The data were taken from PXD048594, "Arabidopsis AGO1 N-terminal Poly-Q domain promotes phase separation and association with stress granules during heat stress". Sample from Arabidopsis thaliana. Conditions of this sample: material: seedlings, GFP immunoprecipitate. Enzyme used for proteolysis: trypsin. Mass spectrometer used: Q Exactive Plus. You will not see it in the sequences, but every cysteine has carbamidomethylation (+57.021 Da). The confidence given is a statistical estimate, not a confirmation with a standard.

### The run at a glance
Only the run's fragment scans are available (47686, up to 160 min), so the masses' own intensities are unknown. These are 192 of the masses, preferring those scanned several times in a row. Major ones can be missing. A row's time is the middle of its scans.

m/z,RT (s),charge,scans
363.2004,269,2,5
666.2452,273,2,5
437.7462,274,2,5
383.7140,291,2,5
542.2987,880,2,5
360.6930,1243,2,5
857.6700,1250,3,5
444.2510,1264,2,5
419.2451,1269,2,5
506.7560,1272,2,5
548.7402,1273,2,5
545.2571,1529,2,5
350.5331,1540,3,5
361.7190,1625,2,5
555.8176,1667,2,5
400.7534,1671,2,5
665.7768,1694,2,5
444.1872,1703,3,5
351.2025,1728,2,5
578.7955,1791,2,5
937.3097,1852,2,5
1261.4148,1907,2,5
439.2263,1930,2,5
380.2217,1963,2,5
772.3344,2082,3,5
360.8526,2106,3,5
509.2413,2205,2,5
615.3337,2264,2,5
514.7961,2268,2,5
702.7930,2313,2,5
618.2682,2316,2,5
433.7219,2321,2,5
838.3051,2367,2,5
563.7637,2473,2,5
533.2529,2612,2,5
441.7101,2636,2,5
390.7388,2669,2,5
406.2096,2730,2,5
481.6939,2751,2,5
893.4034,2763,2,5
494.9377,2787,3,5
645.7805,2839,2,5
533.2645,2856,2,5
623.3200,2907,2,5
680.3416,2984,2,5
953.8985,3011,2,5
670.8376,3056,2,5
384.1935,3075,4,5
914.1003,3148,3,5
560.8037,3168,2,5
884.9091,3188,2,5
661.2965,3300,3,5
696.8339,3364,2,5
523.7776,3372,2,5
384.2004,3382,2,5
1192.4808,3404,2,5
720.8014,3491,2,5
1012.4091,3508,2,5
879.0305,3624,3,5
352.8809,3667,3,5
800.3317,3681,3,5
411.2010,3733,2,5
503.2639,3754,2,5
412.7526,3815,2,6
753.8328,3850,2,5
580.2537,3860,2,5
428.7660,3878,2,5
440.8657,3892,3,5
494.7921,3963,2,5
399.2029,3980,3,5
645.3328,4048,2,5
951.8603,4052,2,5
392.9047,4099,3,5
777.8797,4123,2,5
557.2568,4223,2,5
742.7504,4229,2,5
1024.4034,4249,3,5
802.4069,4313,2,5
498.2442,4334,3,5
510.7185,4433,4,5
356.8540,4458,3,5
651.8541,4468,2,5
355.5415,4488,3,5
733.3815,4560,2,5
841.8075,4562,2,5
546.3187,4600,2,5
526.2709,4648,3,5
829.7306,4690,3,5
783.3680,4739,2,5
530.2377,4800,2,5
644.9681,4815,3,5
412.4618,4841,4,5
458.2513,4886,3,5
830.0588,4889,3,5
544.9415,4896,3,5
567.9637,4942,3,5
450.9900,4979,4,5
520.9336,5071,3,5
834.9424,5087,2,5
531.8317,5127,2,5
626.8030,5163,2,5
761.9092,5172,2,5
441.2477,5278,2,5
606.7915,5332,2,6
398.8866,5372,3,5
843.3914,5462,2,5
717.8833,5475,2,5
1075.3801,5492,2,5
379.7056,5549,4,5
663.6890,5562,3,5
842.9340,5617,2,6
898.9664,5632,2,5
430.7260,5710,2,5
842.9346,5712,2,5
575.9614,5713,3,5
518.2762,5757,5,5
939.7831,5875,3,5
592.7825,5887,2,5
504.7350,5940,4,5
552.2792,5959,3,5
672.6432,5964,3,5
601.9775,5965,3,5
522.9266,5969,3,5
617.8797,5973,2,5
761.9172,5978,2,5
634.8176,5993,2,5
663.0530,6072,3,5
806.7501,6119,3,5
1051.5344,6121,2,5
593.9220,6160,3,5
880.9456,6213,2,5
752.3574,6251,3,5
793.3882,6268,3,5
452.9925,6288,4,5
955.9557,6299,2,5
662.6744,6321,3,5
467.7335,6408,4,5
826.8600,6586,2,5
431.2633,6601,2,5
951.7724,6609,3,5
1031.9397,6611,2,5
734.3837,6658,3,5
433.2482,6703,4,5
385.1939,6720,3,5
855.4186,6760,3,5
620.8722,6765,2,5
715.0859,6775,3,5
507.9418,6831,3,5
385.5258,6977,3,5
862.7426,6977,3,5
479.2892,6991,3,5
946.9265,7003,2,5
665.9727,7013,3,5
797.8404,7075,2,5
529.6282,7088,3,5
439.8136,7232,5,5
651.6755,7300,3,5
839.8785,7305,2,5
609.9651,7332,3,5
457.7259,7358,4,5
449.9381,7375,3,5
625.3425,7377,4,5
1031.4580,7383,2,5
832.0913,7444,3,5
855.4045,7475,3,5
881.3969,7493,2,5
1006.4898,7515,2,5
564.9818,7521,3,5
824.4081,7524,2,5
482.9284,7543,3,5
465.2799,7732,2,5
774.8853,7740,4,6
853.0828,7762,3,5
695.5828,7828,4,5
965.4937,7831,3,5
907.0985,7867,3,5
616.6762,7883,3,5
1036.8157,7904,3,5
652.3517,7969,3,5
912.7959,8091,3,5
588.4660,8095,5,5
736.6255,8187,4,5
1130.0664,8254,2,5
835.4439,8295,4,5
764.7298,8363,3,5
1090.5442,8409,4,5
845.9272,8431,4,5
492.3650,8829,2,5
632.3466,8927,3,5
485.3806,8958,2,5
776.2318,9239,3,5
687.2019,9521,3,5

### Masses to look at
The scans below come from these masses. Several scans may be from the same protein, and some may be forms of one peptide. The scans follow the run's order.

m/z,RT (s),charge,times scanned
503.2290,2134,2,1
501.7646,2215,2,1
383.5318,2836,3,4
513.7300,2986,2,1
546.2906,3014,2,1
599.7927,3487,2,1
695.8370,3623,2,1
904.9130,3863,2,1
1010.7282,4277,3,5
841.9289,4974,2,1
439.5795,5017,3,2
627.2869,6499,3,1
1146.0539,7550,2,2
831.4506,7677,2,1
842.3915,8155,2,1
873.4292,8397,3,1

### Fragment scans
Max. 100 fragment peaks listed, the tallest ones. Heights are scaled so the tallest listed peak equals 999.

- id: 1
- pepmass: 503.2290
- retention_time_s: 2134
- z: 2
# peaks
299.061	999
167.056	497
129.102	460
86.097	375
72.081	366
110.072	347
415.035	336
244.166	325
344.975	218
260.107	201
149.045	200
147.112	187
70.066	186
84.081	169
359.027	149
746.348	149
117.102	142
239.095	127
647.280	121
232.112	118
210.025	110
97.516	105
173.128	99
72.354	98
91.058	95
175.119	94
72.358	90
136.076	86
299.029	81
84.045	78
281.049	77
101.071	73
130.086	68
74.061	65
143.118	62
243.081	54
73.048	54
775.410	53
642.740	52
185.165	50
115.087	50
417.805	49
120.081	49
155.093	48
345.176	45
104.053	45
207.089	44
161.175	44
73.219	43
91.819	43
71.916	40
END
Assigned peaks:
mz,ion
147.112,y1 +K
244.166,y2 +P
647.280,y6
746.348,y7 +V
260.107,b2 +VC
129.102,y1-H2O
130.086,y1-NH3
232.112,a2
70.066,P immonium
72.081,V immonium
84.081,K-NH3 immonium
Ranking:
  VCVAGCDPK 0.98

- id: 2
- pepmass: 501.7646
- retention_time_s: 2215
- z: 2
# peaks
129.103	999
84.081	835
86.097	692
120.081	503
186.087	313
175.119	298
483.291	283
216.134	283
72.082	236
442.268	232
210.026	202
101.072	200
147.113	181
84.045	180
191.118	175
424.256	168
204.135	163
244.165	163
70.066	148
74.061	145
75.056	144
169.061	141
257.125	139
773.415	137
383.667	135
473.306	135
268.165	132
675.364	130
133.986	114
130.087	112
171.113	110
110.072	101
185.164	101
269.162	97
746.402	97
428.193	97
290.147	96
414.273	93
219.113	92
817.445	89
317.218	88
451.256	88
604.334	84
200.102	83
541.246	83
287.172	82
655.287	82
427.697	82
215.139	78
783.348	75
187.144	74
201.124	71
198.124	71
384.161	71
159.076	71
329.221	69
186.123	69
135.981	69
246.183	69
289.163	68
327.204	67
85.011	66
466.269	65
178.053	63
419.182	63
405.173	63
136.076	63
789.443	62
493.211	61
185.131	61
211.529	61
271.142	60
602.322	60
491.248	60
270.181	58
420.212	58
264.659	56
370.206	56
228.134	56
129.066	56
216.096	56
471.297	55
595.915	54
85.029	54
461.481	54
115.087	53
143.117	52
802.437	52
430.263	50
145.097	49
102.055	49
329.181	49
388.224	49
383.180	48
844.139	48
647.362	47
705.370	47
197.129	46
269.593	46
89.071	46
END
Assigned peaks:
mz,ion
420.212,y4
491.248,y5 +A
604.334,y6 +L
675.364,y7 +A
746.402,y8 +A
817.445,y9 +A
186.087,b2 +GQ
257.125,b3 +A
329.181,y7-H2O^2
169.061,b2-NH3
84.045,Q-NH3 immonium
84.081,K-NH3 immonium
86.097,L/I immonium
101.072,Q immonium
Ranking:
  GQAAALASKAD 0.90

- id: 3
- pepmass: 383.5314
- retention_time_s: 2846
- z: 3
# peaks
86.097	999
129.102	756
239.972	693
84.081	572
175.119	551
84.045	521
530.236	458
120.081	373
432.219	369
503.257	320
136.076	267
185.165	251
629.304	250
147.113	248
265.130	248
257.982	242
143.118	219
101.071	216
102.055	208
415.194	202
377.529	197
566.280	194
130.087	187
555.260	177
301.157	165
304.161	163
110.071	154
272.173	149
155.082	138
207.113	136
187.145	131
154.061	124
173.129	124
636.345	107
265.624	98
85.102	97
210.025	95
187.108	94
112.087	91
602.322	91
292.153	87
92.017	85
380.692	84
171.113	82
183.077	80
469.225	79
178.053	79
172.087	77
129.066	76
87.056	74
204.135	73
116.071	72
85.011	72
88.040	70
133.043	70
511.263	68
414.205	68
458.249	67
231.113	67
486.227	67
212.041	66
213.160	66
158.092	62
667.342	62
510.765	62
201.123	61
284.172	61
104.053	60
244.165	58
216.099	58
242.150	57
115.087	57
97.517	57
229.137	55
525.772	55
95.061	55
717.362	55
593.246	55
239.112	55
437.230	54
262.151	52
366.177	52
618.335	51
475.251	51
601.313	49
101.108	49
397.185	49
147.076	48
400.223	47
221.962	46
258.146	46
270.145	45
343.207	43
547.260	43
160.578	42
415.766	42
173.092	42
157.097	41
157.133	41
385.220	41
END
Assigned peaks:
mz,ion
175.119,y1 +R
304.161,y2 +E
432.219,y3 +Q
503.257,y4 +A
602.322,y5 +V
437.230,y7^2 +RD
510.765,y8^2 +F
547.260,b4
717.362,b6 +VA
158.092,y1-NH3
414.205,y3-H2O
415.194,y3-NH3
486.227,y4-NH3
530.236,b4-NH3
265.130,b4-H2O^2
265.624,b4-NH3^2
629.304,b5-NH3
101.071,a1
377.529,prec-H2O^3
84.045,E-H2O immonium
88.040,D immonium
102.055,E immonium
112.087,R-NH3 immonium
120.081,F immonium
511.263,y8^2 isotope
Ranking:
  QFRDVAQER 0.99

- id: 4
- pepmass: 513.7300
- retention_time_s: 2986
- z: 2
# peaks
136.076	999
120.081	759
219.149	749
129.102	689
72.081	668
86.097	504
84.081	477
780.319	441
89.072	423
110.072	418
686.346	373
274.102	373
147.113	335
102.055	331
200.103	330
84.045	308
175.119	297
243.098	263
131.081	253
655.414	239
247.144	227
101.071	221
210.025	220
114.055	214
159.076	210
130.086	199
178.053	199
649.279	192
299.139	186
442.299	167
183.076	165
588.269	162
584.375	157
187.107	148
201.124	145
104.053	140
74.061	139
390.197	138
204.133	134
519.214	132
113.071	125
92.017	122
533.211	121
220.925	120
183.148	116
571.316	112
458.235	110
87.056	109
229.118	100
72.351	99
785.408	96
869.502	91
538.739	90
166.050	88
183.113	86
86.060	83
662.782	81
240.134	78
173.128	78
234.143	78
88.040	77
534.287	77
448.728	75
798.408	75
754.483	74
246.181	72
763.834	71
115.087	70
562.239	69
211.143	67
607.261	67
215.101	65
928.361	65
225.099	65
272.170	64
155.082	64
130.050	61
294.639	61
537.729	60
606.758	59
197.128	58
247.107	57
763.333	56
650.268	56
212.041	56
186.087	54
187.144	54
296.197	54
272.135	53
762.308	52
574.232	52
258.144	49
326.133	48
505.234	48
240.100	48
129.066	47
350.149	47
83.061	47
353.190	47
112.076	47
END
Assigned peaks:
mz,ion
147.113,y1 +K
204.133,y2 +G
390.197,y4 +GE
562.239,y6 +GD
649.279,y7 +S
780.319,y8 +M
247.144,b2 +FV
129.102,y1-H2O
130.086,y1-NH3
187.107,y2-NH3
762.308,y8-H2O
219.149,a2
72.081,V immonium
84.045,E-H2O immonium
84.081,K-NH3 immonium
88.040,D immonium
102.055,E immonium
104.053,M immonium
120.081,F immonium
Ranking:
  FVMSGDGEGK 0.99
Likely interfering peptide: SADVAAAPVVK (2+), giving b2 159.076, y2 246.181, b3 274.102, y4 442.299, y6 584.375, y7 655.414, y8 754.483

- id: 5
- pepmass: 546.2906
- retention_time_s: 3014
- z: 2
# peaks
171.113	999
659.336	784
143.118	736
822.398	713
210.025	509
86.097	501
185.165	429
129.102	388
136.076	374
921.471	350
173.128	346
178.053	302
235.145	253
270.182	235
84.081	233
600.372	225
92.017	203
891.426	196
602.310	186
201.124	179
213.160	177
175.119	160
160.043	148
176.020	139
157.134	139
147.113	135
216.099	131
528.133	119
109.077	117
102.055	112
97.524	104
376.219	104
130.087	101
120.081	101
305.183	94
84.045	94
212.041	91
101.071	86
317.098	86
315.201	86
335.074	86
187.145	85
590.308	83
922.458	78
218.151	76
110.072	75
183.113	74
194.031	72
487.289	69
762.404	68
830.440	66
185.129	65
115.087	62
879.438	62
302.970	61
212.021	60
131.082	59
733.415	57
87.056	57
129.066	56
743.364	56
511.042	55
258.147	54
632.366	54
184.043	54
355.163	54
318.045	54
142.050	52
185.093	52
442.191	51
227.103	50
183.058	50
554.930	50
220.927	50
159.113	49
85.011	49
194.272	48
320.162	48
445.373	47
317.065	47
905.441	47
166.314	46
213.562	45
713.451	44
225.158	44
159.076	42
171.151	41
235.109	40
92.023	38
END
Assigned peaks:
mz,ion
147.113,y1 +K
218.151,y2 +A
305.183,y3 +S
376.219,y4 +A
602.310,y6 +PE
659.336,y7 +G
822.398,y8 +Y
921.471,y9 +V
171.113,b2 +AV
270.182,b3 +V
129.102,y1-H2O
130.087,y1-NH3
201.124,y2-NH3
143.118,a2
320.162,internal-VYG
355.163,internal-GPEA
84.045,E-H2O immonium
84.081,K-NH3 immonium
102.055,E immonium
136.076,Y immonium
Ranking:
  AVVYGPEASAK 0.99

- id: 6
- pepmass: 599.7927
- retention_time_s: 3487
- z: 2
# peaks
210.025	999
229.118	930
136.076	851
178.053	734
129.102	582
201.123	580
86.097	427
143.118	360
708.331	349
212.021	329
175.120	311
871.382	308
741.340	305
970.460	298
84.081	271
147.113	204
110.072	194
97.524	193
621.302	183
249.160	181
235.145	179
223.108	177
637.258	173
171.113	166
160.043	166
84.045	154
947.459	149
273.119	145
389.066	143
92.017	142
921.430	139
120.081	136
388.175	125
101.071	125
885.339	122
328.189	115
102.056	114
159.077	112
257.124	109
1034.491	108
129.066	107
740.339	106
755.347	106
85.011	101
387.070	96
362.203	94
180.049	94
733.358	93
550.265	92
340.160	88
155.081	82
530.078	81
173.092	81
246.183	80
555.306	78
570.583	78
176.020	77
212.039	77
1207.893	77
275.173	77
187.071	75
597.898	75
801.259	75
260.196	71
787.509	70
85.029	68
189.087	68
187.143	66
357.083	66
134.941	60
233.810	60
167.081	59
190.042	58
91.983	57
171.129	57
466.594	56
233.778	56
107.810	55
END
Assigned peaks:
mz,ion
147.113,y1 +K
275.173,y2 +Q
362.203,y3 +S
550.265,y5 +GM
621.302,y6 +A
708.331,y7 +S
871.382,y8 +Y
970.460,y9 +V
229.118,b2 +VE
328.189,b3 +V
129.102,y1-H2O
201.123,a2
84.045,E-H2O immonium
84.081,K-NH3 immonium
101.071,Q immonium
102.056,E immonium
136.076,Y immonium
Ranking:
  VEVYSAGMSQK 0.99

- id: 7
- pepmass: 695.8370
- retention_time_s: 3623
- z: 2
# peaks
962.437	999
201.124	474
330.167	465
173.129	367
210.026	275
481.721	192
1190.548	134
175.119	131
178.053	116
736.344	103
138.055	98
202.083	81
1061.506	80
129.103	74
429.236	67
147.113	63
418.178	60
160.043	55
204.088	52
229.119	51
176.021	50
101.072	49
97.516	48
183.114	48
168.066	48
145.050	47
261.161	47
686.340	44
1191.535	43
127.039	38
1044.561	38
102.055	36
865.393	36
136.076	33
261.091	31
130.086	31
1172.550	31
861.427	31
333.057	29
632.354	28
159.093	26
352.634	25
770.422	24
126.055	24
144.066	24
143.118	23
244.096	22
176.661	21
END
Assigned peaks:
mz,ion
175.119,y1 +R
736.344,y7
865.393,y8 +E
962.437,y9 +P
481.721,y9^2
1061.506,y10 +V
1190.548,y11 +E
201.124,b2 +TV
330.167,b3 +E
429.236,b4 +V
183.114,b2-H2O
173.129,a2
229.119,internal-VE
102.055,E immonium
Ranking:
  TVEVPESCSGVAR 0.99

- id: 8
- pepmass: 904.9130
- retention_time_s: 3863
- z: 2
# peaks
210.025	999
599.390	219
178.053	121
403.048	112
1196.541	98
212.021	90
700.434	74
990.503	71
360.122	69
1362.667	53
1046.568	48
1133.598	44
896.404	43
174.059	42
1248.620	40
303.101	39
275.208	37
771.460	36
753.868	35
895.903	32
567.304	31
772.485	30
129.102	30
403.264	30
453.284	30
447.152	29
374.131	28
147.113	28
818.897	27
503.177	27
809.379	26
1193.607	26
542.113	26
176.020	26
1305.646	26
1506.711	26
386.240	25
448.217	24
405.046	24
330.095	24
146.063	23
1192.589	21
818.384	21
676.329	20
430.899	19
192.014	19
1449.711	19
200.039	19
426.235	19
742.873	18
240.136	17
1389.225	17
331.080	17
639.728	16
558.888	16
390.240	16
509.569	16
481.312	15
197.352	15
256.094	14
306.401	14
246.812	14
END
Assigned peaks:
mz,ion
147.113,y1 +K
275.208,y2 +K
403.264,y3 +Q
599.390,y5 +PV
700.434,y6 +T
1046.568,y10
1133.598,y11 +S
567.304,y11^2
1248.620,y12 +D
1305.646,y13 +G
1362.667,y14 +G
1449.711,y15 +S
1506.711,y16 +G
753.868,y16^2
818.384,y17^2 +E
174.059,b1 +(ac)-M
303.101,b2 +E
360.122,b3 +G
447.152,b4 +S
129.102,y1-H2O
386.240,y3-NH3
809.379,y17-H2O^2
146.063,a1
895.903,prec-H2O^2
896.404,prec-NH3^2
426.235,internal-TPVQ
453.284,internal-PVQK
Ranking:
  (ac)-MEGSGGDSGSMATPVQKK 0.99

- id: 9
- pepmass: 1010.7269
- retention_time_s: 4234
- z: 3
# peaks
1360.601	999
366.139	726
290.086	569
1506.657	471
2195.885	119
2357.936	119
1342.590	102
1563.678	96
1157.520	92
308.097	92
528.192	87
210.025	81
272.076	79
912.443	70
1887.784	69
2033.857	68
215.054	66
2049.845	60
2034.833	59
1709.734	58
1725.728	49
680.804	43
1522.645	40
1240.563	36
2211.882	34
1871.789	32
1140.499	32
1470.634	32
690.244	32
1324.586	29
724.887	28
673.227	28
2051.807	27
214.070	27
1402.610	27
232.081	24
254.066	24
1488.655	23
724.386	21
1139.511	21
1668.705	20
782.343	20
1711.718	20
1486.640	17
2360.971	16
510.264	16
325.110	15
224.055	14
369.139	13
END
Assigned peaks: none
Ranking: unassigned

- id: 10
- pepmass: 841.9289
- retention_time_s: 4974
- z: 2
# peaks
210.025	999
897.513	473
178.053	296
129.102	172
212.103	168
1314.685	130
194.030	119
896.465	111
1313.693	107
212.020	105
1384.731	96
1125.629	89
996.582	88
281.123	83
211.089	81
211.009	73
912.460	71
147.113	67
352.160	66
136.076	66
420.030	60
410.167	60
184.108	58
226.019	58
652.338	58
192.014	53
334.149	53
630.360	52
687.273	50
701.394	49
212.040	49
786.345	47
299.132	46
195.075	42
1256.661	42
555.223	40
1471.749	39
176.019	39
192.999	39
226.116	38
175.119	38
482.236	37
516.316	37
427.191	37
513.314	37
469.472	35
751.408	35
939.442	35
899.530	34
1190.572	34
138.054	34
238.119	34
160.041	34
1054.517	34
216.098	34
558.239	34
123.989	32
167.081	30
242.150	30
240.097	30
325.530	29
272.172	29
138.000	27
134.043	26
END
Assigned peaks:
mz,ion
147.113,y1 +K
516.316,y5
630.360,y7 +GG
701.394,y8 +A
897.513,y10 +PV
996.582,y11 +V
1125.629,y12 +E
1256.661,y13 +M
1313.693,y14 +G
1384.731,y15 +A
1471.749,y16 +S
212.103,b2 +NP
299.132,b3 +S
427.191,b5 +AG
558.239,b6 +M
687.273,b7 +E
786.345,b8 +V
129.102,y1-H2O
195.075,b2-NH3
281.123,b3-H2O
352.160,b4-H2O
410.167,b5-NH3
184.108,a2
216.098,internal-SAG
1314.685,y14 isotope
Ranking:
  NPSAGMEVPVAGGGNVVK 0.99

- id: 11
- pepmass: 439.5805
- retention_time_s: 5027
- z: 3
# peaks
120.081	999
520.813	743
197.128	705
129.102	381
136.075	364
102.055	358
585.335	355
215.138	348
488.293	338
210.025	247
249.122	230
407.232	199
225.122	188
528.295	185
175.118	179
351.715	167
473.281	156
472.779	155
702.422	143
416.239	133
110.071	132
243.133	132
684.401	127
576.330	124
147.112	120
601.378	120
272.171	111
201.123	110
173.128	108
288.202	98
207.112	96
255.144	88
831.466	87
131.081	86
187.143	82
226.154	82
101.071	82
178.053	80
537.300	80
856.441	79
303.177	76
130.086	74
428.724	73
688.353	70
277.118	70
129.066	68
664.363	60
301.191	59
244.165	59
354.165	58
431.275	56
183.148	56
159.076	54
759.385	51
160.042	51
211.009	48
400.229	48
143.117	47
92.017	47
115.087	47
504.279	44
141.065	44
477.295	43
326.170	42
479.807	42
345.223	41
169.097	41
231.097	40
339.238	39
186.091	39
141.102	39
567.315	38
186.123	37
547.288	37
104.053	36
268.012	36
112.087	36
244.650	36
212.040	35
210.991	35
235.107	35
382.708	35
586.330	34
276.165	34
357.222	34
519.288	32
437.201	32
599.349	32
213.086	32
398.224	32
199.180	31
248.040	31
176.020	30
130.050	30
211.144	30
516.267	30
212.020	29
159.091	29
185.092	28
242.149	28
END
Assigned peaks:
mz,ion
175.118,y1 +R
303.177,y2 +Q
431.275,y3 +K
488.293,y4 +G
244.650,y4^2
601.378,y5 +L
301.191,y5^2
702.422,y6 +T
351.715,y6^2
831.466,y7 +E
416.239,y7^2
472.779,y8^2 +L
537.300,y9^2 +E
243.133,b2 +EL
407.232,y7-H2O^2
528.295,y9-H2O^2
225.122,b2-H2O
354.165,b3-H2O
102.055,a1
215.138,a2
101.071,Q immonium
112.087,R-NH3 immonium
473.281,y8^2 isotope
Ranking:
  ELELETLGKQR selected as M+1 0.90
Likely interfering peptide: YADIPATAGHFR (3+), giving b2 235.107, y4 516.267, y6 688.353, y7 759.385, y8 856.441

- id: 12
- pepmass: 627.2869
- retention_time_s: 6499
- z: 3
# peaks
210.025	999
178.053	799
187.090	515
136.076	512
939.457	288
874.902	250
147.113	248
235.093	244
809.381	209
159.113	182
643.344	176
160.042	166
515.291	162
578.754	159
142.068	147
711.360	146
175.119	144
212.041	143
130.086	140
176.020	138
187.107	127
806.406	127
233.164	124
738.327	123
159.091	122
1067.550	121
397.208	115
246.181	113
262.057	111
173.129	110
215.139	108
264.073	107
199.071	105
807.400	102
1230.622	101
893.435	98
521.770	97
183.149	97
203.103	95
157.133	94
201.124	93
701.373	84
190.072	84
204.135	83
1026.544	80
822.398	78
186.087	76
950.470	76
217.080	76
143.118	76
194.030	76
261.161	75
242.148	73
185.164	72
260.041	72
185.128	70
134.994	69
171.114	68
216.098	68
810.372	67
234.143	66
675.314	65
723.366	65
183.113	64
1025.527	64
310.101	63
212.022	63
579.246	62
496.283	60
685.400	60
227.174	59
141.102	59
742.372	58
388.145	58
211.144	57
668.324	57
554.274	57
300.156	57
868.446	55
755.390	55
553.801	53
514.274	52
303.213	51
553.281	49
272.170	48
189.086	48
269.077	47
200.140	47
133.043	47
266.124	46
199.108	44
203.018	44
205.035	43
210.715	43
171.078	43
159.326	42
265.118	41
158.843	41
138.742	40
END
Assigned peaks:
mz,ion
147.113,y1 +K
246.181,y2 +V
553.281,y4 +CF
939.457,y8
1067.550,y9 +K
1230.622,y10 +Y
723.366,y13^2 +SGA
809.381,y15^2 +GD
874.902,y16^2 +M
130.086,y1-NH3
235.093,a2
216.098,internal-SGA
133.043,C(cam) immonium
136.076,Y immonium
Ranking:
  MMGDSGAYKGTIDCFVK 0.99

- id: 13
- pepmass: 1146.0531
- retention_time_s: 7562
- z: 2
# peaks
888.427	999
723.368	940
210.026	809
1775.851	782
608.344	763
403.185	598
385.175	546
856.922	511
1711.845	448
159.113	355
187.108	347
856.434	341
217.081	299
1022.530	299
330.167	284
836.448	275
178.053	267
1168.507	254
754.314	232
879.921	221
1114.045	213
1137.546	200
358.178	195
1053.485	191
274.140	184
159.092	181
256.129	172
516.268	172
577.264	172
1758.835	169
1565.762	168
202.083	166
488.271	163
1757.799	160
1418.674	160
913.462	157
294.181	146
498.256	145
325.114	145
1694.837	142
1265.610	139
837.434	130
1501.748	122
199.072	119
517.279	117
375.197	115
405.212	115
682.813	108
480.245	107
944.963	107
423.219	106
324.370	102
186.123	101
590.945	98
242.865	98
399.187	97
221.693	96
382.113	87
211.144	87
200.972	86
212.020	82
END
Assigned peaks: none
Ranking: no confident match

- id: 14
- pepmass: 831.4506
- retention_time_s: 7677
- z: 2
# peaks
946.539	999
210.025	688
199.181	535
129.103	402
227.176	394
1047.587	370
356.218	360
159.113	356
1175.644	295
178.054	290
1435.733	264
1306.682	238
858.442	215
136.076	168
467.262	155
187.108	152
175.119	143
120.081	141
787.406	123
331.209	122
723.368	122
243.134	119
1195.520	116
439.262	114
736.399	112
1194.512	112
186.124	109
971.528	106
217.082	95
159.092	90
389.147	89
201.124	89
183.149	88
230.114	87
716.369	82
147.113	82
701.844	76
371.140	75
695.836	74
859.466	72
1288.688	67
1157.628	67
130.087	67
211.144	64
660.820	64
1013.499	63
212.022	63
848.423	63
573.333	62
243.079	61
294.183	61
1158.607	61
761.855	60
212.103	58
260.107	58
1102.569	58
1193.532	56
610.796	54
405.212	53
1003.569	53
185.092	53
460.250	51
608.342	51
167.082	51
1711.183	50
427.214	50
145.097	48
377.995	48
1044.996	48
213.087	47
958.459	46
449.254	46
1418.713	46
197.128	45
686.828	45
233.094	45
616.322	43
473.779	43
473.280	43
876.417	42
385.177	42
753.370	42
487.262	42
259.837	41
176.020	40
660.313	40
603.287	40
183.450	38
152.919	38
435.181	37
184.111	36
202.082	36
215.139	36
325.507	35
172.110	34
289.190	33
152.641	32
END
Assigned peaks:
mz,ion
175.119,y1 +R
331.209,y3 +GV
460.250,y4 +E
573.333,y5 +L
736.399,y6 +Y
946.539,y8 +PL
473.779,y8^2
1047.587,y9 +T
1175.644,y10 +Q
1306.682,y11 +M
1435.733,y12 +E
227.176,b2 +LI
356.218,b3 +E
487.262,b4 +M
716.369,b6 +QT
1157.628,y10-H2O
1158.607,y10-NH3
1288.688,y11-H2O
1418.713,y12-NH3
199.181,a2
183.149,internal-PL-CO
211.144,internal-PL
212.103,internal-QT-H2O
215.139,internal-IE-CO
230.114,internal-QT
243.134,internal-IE
260.107,internal-MQ
371.140,internal-EMQ-H2O
389.147,internal-EMQ
136.076,Y immonium
Ranking:
  LIEMQTPLYLEGVR 0.99

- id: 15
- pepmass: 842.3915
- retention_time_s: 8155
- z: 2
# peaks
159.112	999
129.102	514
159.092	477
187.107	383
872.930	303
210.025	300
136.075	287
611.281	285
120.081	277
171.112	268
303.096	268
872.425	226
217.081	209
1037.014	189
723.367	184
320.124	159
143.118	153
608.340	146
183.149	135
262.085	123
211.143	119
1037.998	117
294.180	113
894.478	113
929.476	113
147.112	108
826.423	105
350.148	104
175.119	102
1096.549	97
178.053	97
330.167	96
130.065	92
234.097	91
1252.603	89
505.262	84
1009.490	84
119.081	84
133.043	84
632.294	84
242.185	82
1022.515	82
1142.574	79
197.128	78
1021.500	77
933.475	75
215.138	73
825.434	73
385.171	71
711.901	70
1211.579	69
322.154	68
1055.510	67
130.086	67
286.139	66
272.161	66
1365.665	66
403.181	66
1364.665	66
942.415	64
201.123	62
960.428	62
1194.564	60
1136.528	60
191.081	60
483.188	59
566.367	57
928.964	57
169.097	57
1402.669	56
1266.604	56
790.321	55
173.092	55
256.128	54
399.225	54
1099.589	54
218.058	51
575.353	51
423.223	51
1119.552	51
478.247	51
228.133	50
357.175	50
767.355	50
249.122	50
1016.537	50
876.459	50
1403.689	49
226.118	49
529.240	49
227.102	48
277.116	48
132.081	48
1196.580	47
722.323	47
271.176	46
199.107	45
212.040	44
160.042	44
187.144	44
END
Assigned peaks:
mz,ion
320.124,y2 +WD
483.188,y3 +Y
611.281,y4 +K
894.478,y7 +GLI
1009.490,y8 +D
505.262,y8^2
1252.603,y10 +GW
171.112,b2 +VA
272.161,b3 +T
790.321,b7
960.428,b9 +GL
1364.665,b12 +IKY
876.459,y7-H2O
942.415,b9-H2O
1055.510,b10-H2O
767.355,b13-NH3^2
143.118,a2
286.139,internal-DGL
399.225,internal-DGLI
478.247,internal-KYW
133.043,C(cam) immonium
136.075,Y immonium
159.092,W immonium
1365.665,b12 isotope
Ranking:
  VATCGWDGLIKYWD 0.99

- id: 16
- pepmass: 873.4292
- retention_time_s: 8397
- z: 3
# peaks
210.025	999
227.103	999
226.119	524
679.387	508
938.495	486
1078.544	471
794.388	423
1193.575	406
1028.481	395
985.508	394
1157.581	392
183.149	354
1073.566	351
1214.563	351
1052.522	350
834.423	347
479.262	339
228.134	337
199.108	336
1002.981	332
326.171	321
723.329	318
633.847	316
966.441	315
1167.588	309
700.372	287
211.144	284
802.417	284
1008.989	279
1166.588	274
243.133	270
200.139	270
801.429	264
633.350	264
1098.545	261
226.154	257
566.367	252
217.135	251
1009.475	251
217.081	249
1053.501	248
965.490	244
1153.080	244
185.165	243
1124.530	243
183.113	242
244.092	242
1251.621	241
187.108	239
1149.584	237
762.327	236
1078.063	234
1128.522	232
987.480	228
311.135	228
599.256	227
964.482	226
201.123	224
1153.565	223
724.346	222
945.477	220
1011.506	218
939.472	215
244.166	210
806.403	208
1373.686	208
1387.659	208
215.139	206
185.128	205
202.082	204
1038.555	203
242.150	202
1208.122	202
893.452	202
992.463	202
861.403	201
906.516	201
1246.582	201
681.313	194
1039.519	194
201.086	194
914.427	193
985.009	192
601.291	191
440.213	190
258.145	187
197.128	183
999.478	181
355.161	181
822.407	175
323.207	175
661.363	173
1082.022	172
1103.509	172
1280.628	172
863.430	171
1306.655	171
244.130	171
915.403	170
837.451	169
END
Assigned peaks:
mz,ion
681.313,y5
794.388,y6 +L
893.452,y7 +V
964.482,y8 +A
1193.575,y10 +ND
1306.655,y11 +L
202.082,b2 +NS
915.403,b8
1028.481,b9 +L
1214.563,b10 +W
258.145,y2-H2O
965.490,y8 isotope
Ranking:
  NSAENVHYLWPLNDAVLEEFEK selected as M+1 0.90

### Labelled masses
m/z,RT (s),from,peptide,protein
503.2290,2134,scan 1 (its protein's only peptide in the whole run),VCVAGCDPK,MAB16.20 (rests on one peptide)
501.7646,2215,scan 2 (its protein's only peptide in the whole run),GQAAALASKAD,RPL8C (rests on one peptide)
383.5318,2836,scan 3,QFRDVAQER,rps5
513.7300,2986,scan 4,FVMSGDGEGK,Pre-mRNA-processing factor 17 (A4FVN8)
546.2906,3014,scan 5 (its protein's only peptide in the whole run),AVVYGPEASAK,CBP60B (rests on one peptide)
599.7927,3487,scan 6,VEVYSAGMSQK,Pre-mRNA-splicing factor (B3H6J5)
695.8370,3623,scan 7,TVEVPESCSGVAR,AFG1-like ATPase family protein (Q9SKJ6)
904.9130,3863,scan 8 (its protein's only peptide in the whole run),(ac)-MEGSGGDSGSMATPVQKK,Glucose-1-phosphate adenylyltransferase (A0A7G2EAR0) (rests on one peptide)
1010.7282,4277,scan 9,unassigned,-
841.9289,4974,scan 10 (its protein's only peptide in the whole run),NPSAGMEVPVAGGGNVVK,NUP160 (rests on one peptide)
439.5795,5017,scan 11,ELELETLGKQR selected as M+1,CIP1
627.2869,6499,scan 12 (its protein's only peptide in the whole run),MMGDSGAYKGTIDCFVK,PUMP1 (rests on one peptide)
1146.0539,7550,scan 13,unassigned,-
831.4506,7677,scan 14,LIEMQTPLYLEGVR,AFG1-like ATPase family protein (Q9SKJ6)
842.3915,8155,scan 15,VATCGWDGLIKYWD,Pre-mRNA-processing factor 17 (A4FVN8)
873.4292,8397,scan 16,NSAENVHYLWPLNDAVLEEFEK selected as M+1,AFG1-like ATPase family protein (Q9SKJ6)

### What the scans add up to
- Scans 4 and 15: 2 peptides of Pre-mRNA-processing factor 17 (At1g10580, A4FVN8). These scans cover residues 516-525 and 560-573 of its 573 residues.
- Scans 7, 14 and 16: 3 peptides of AFG1-like ATPase family protein (At2g25530, Q9SKJ6). These scans cover residues 439-460, 485-497 and 632-645 of its 655 residues.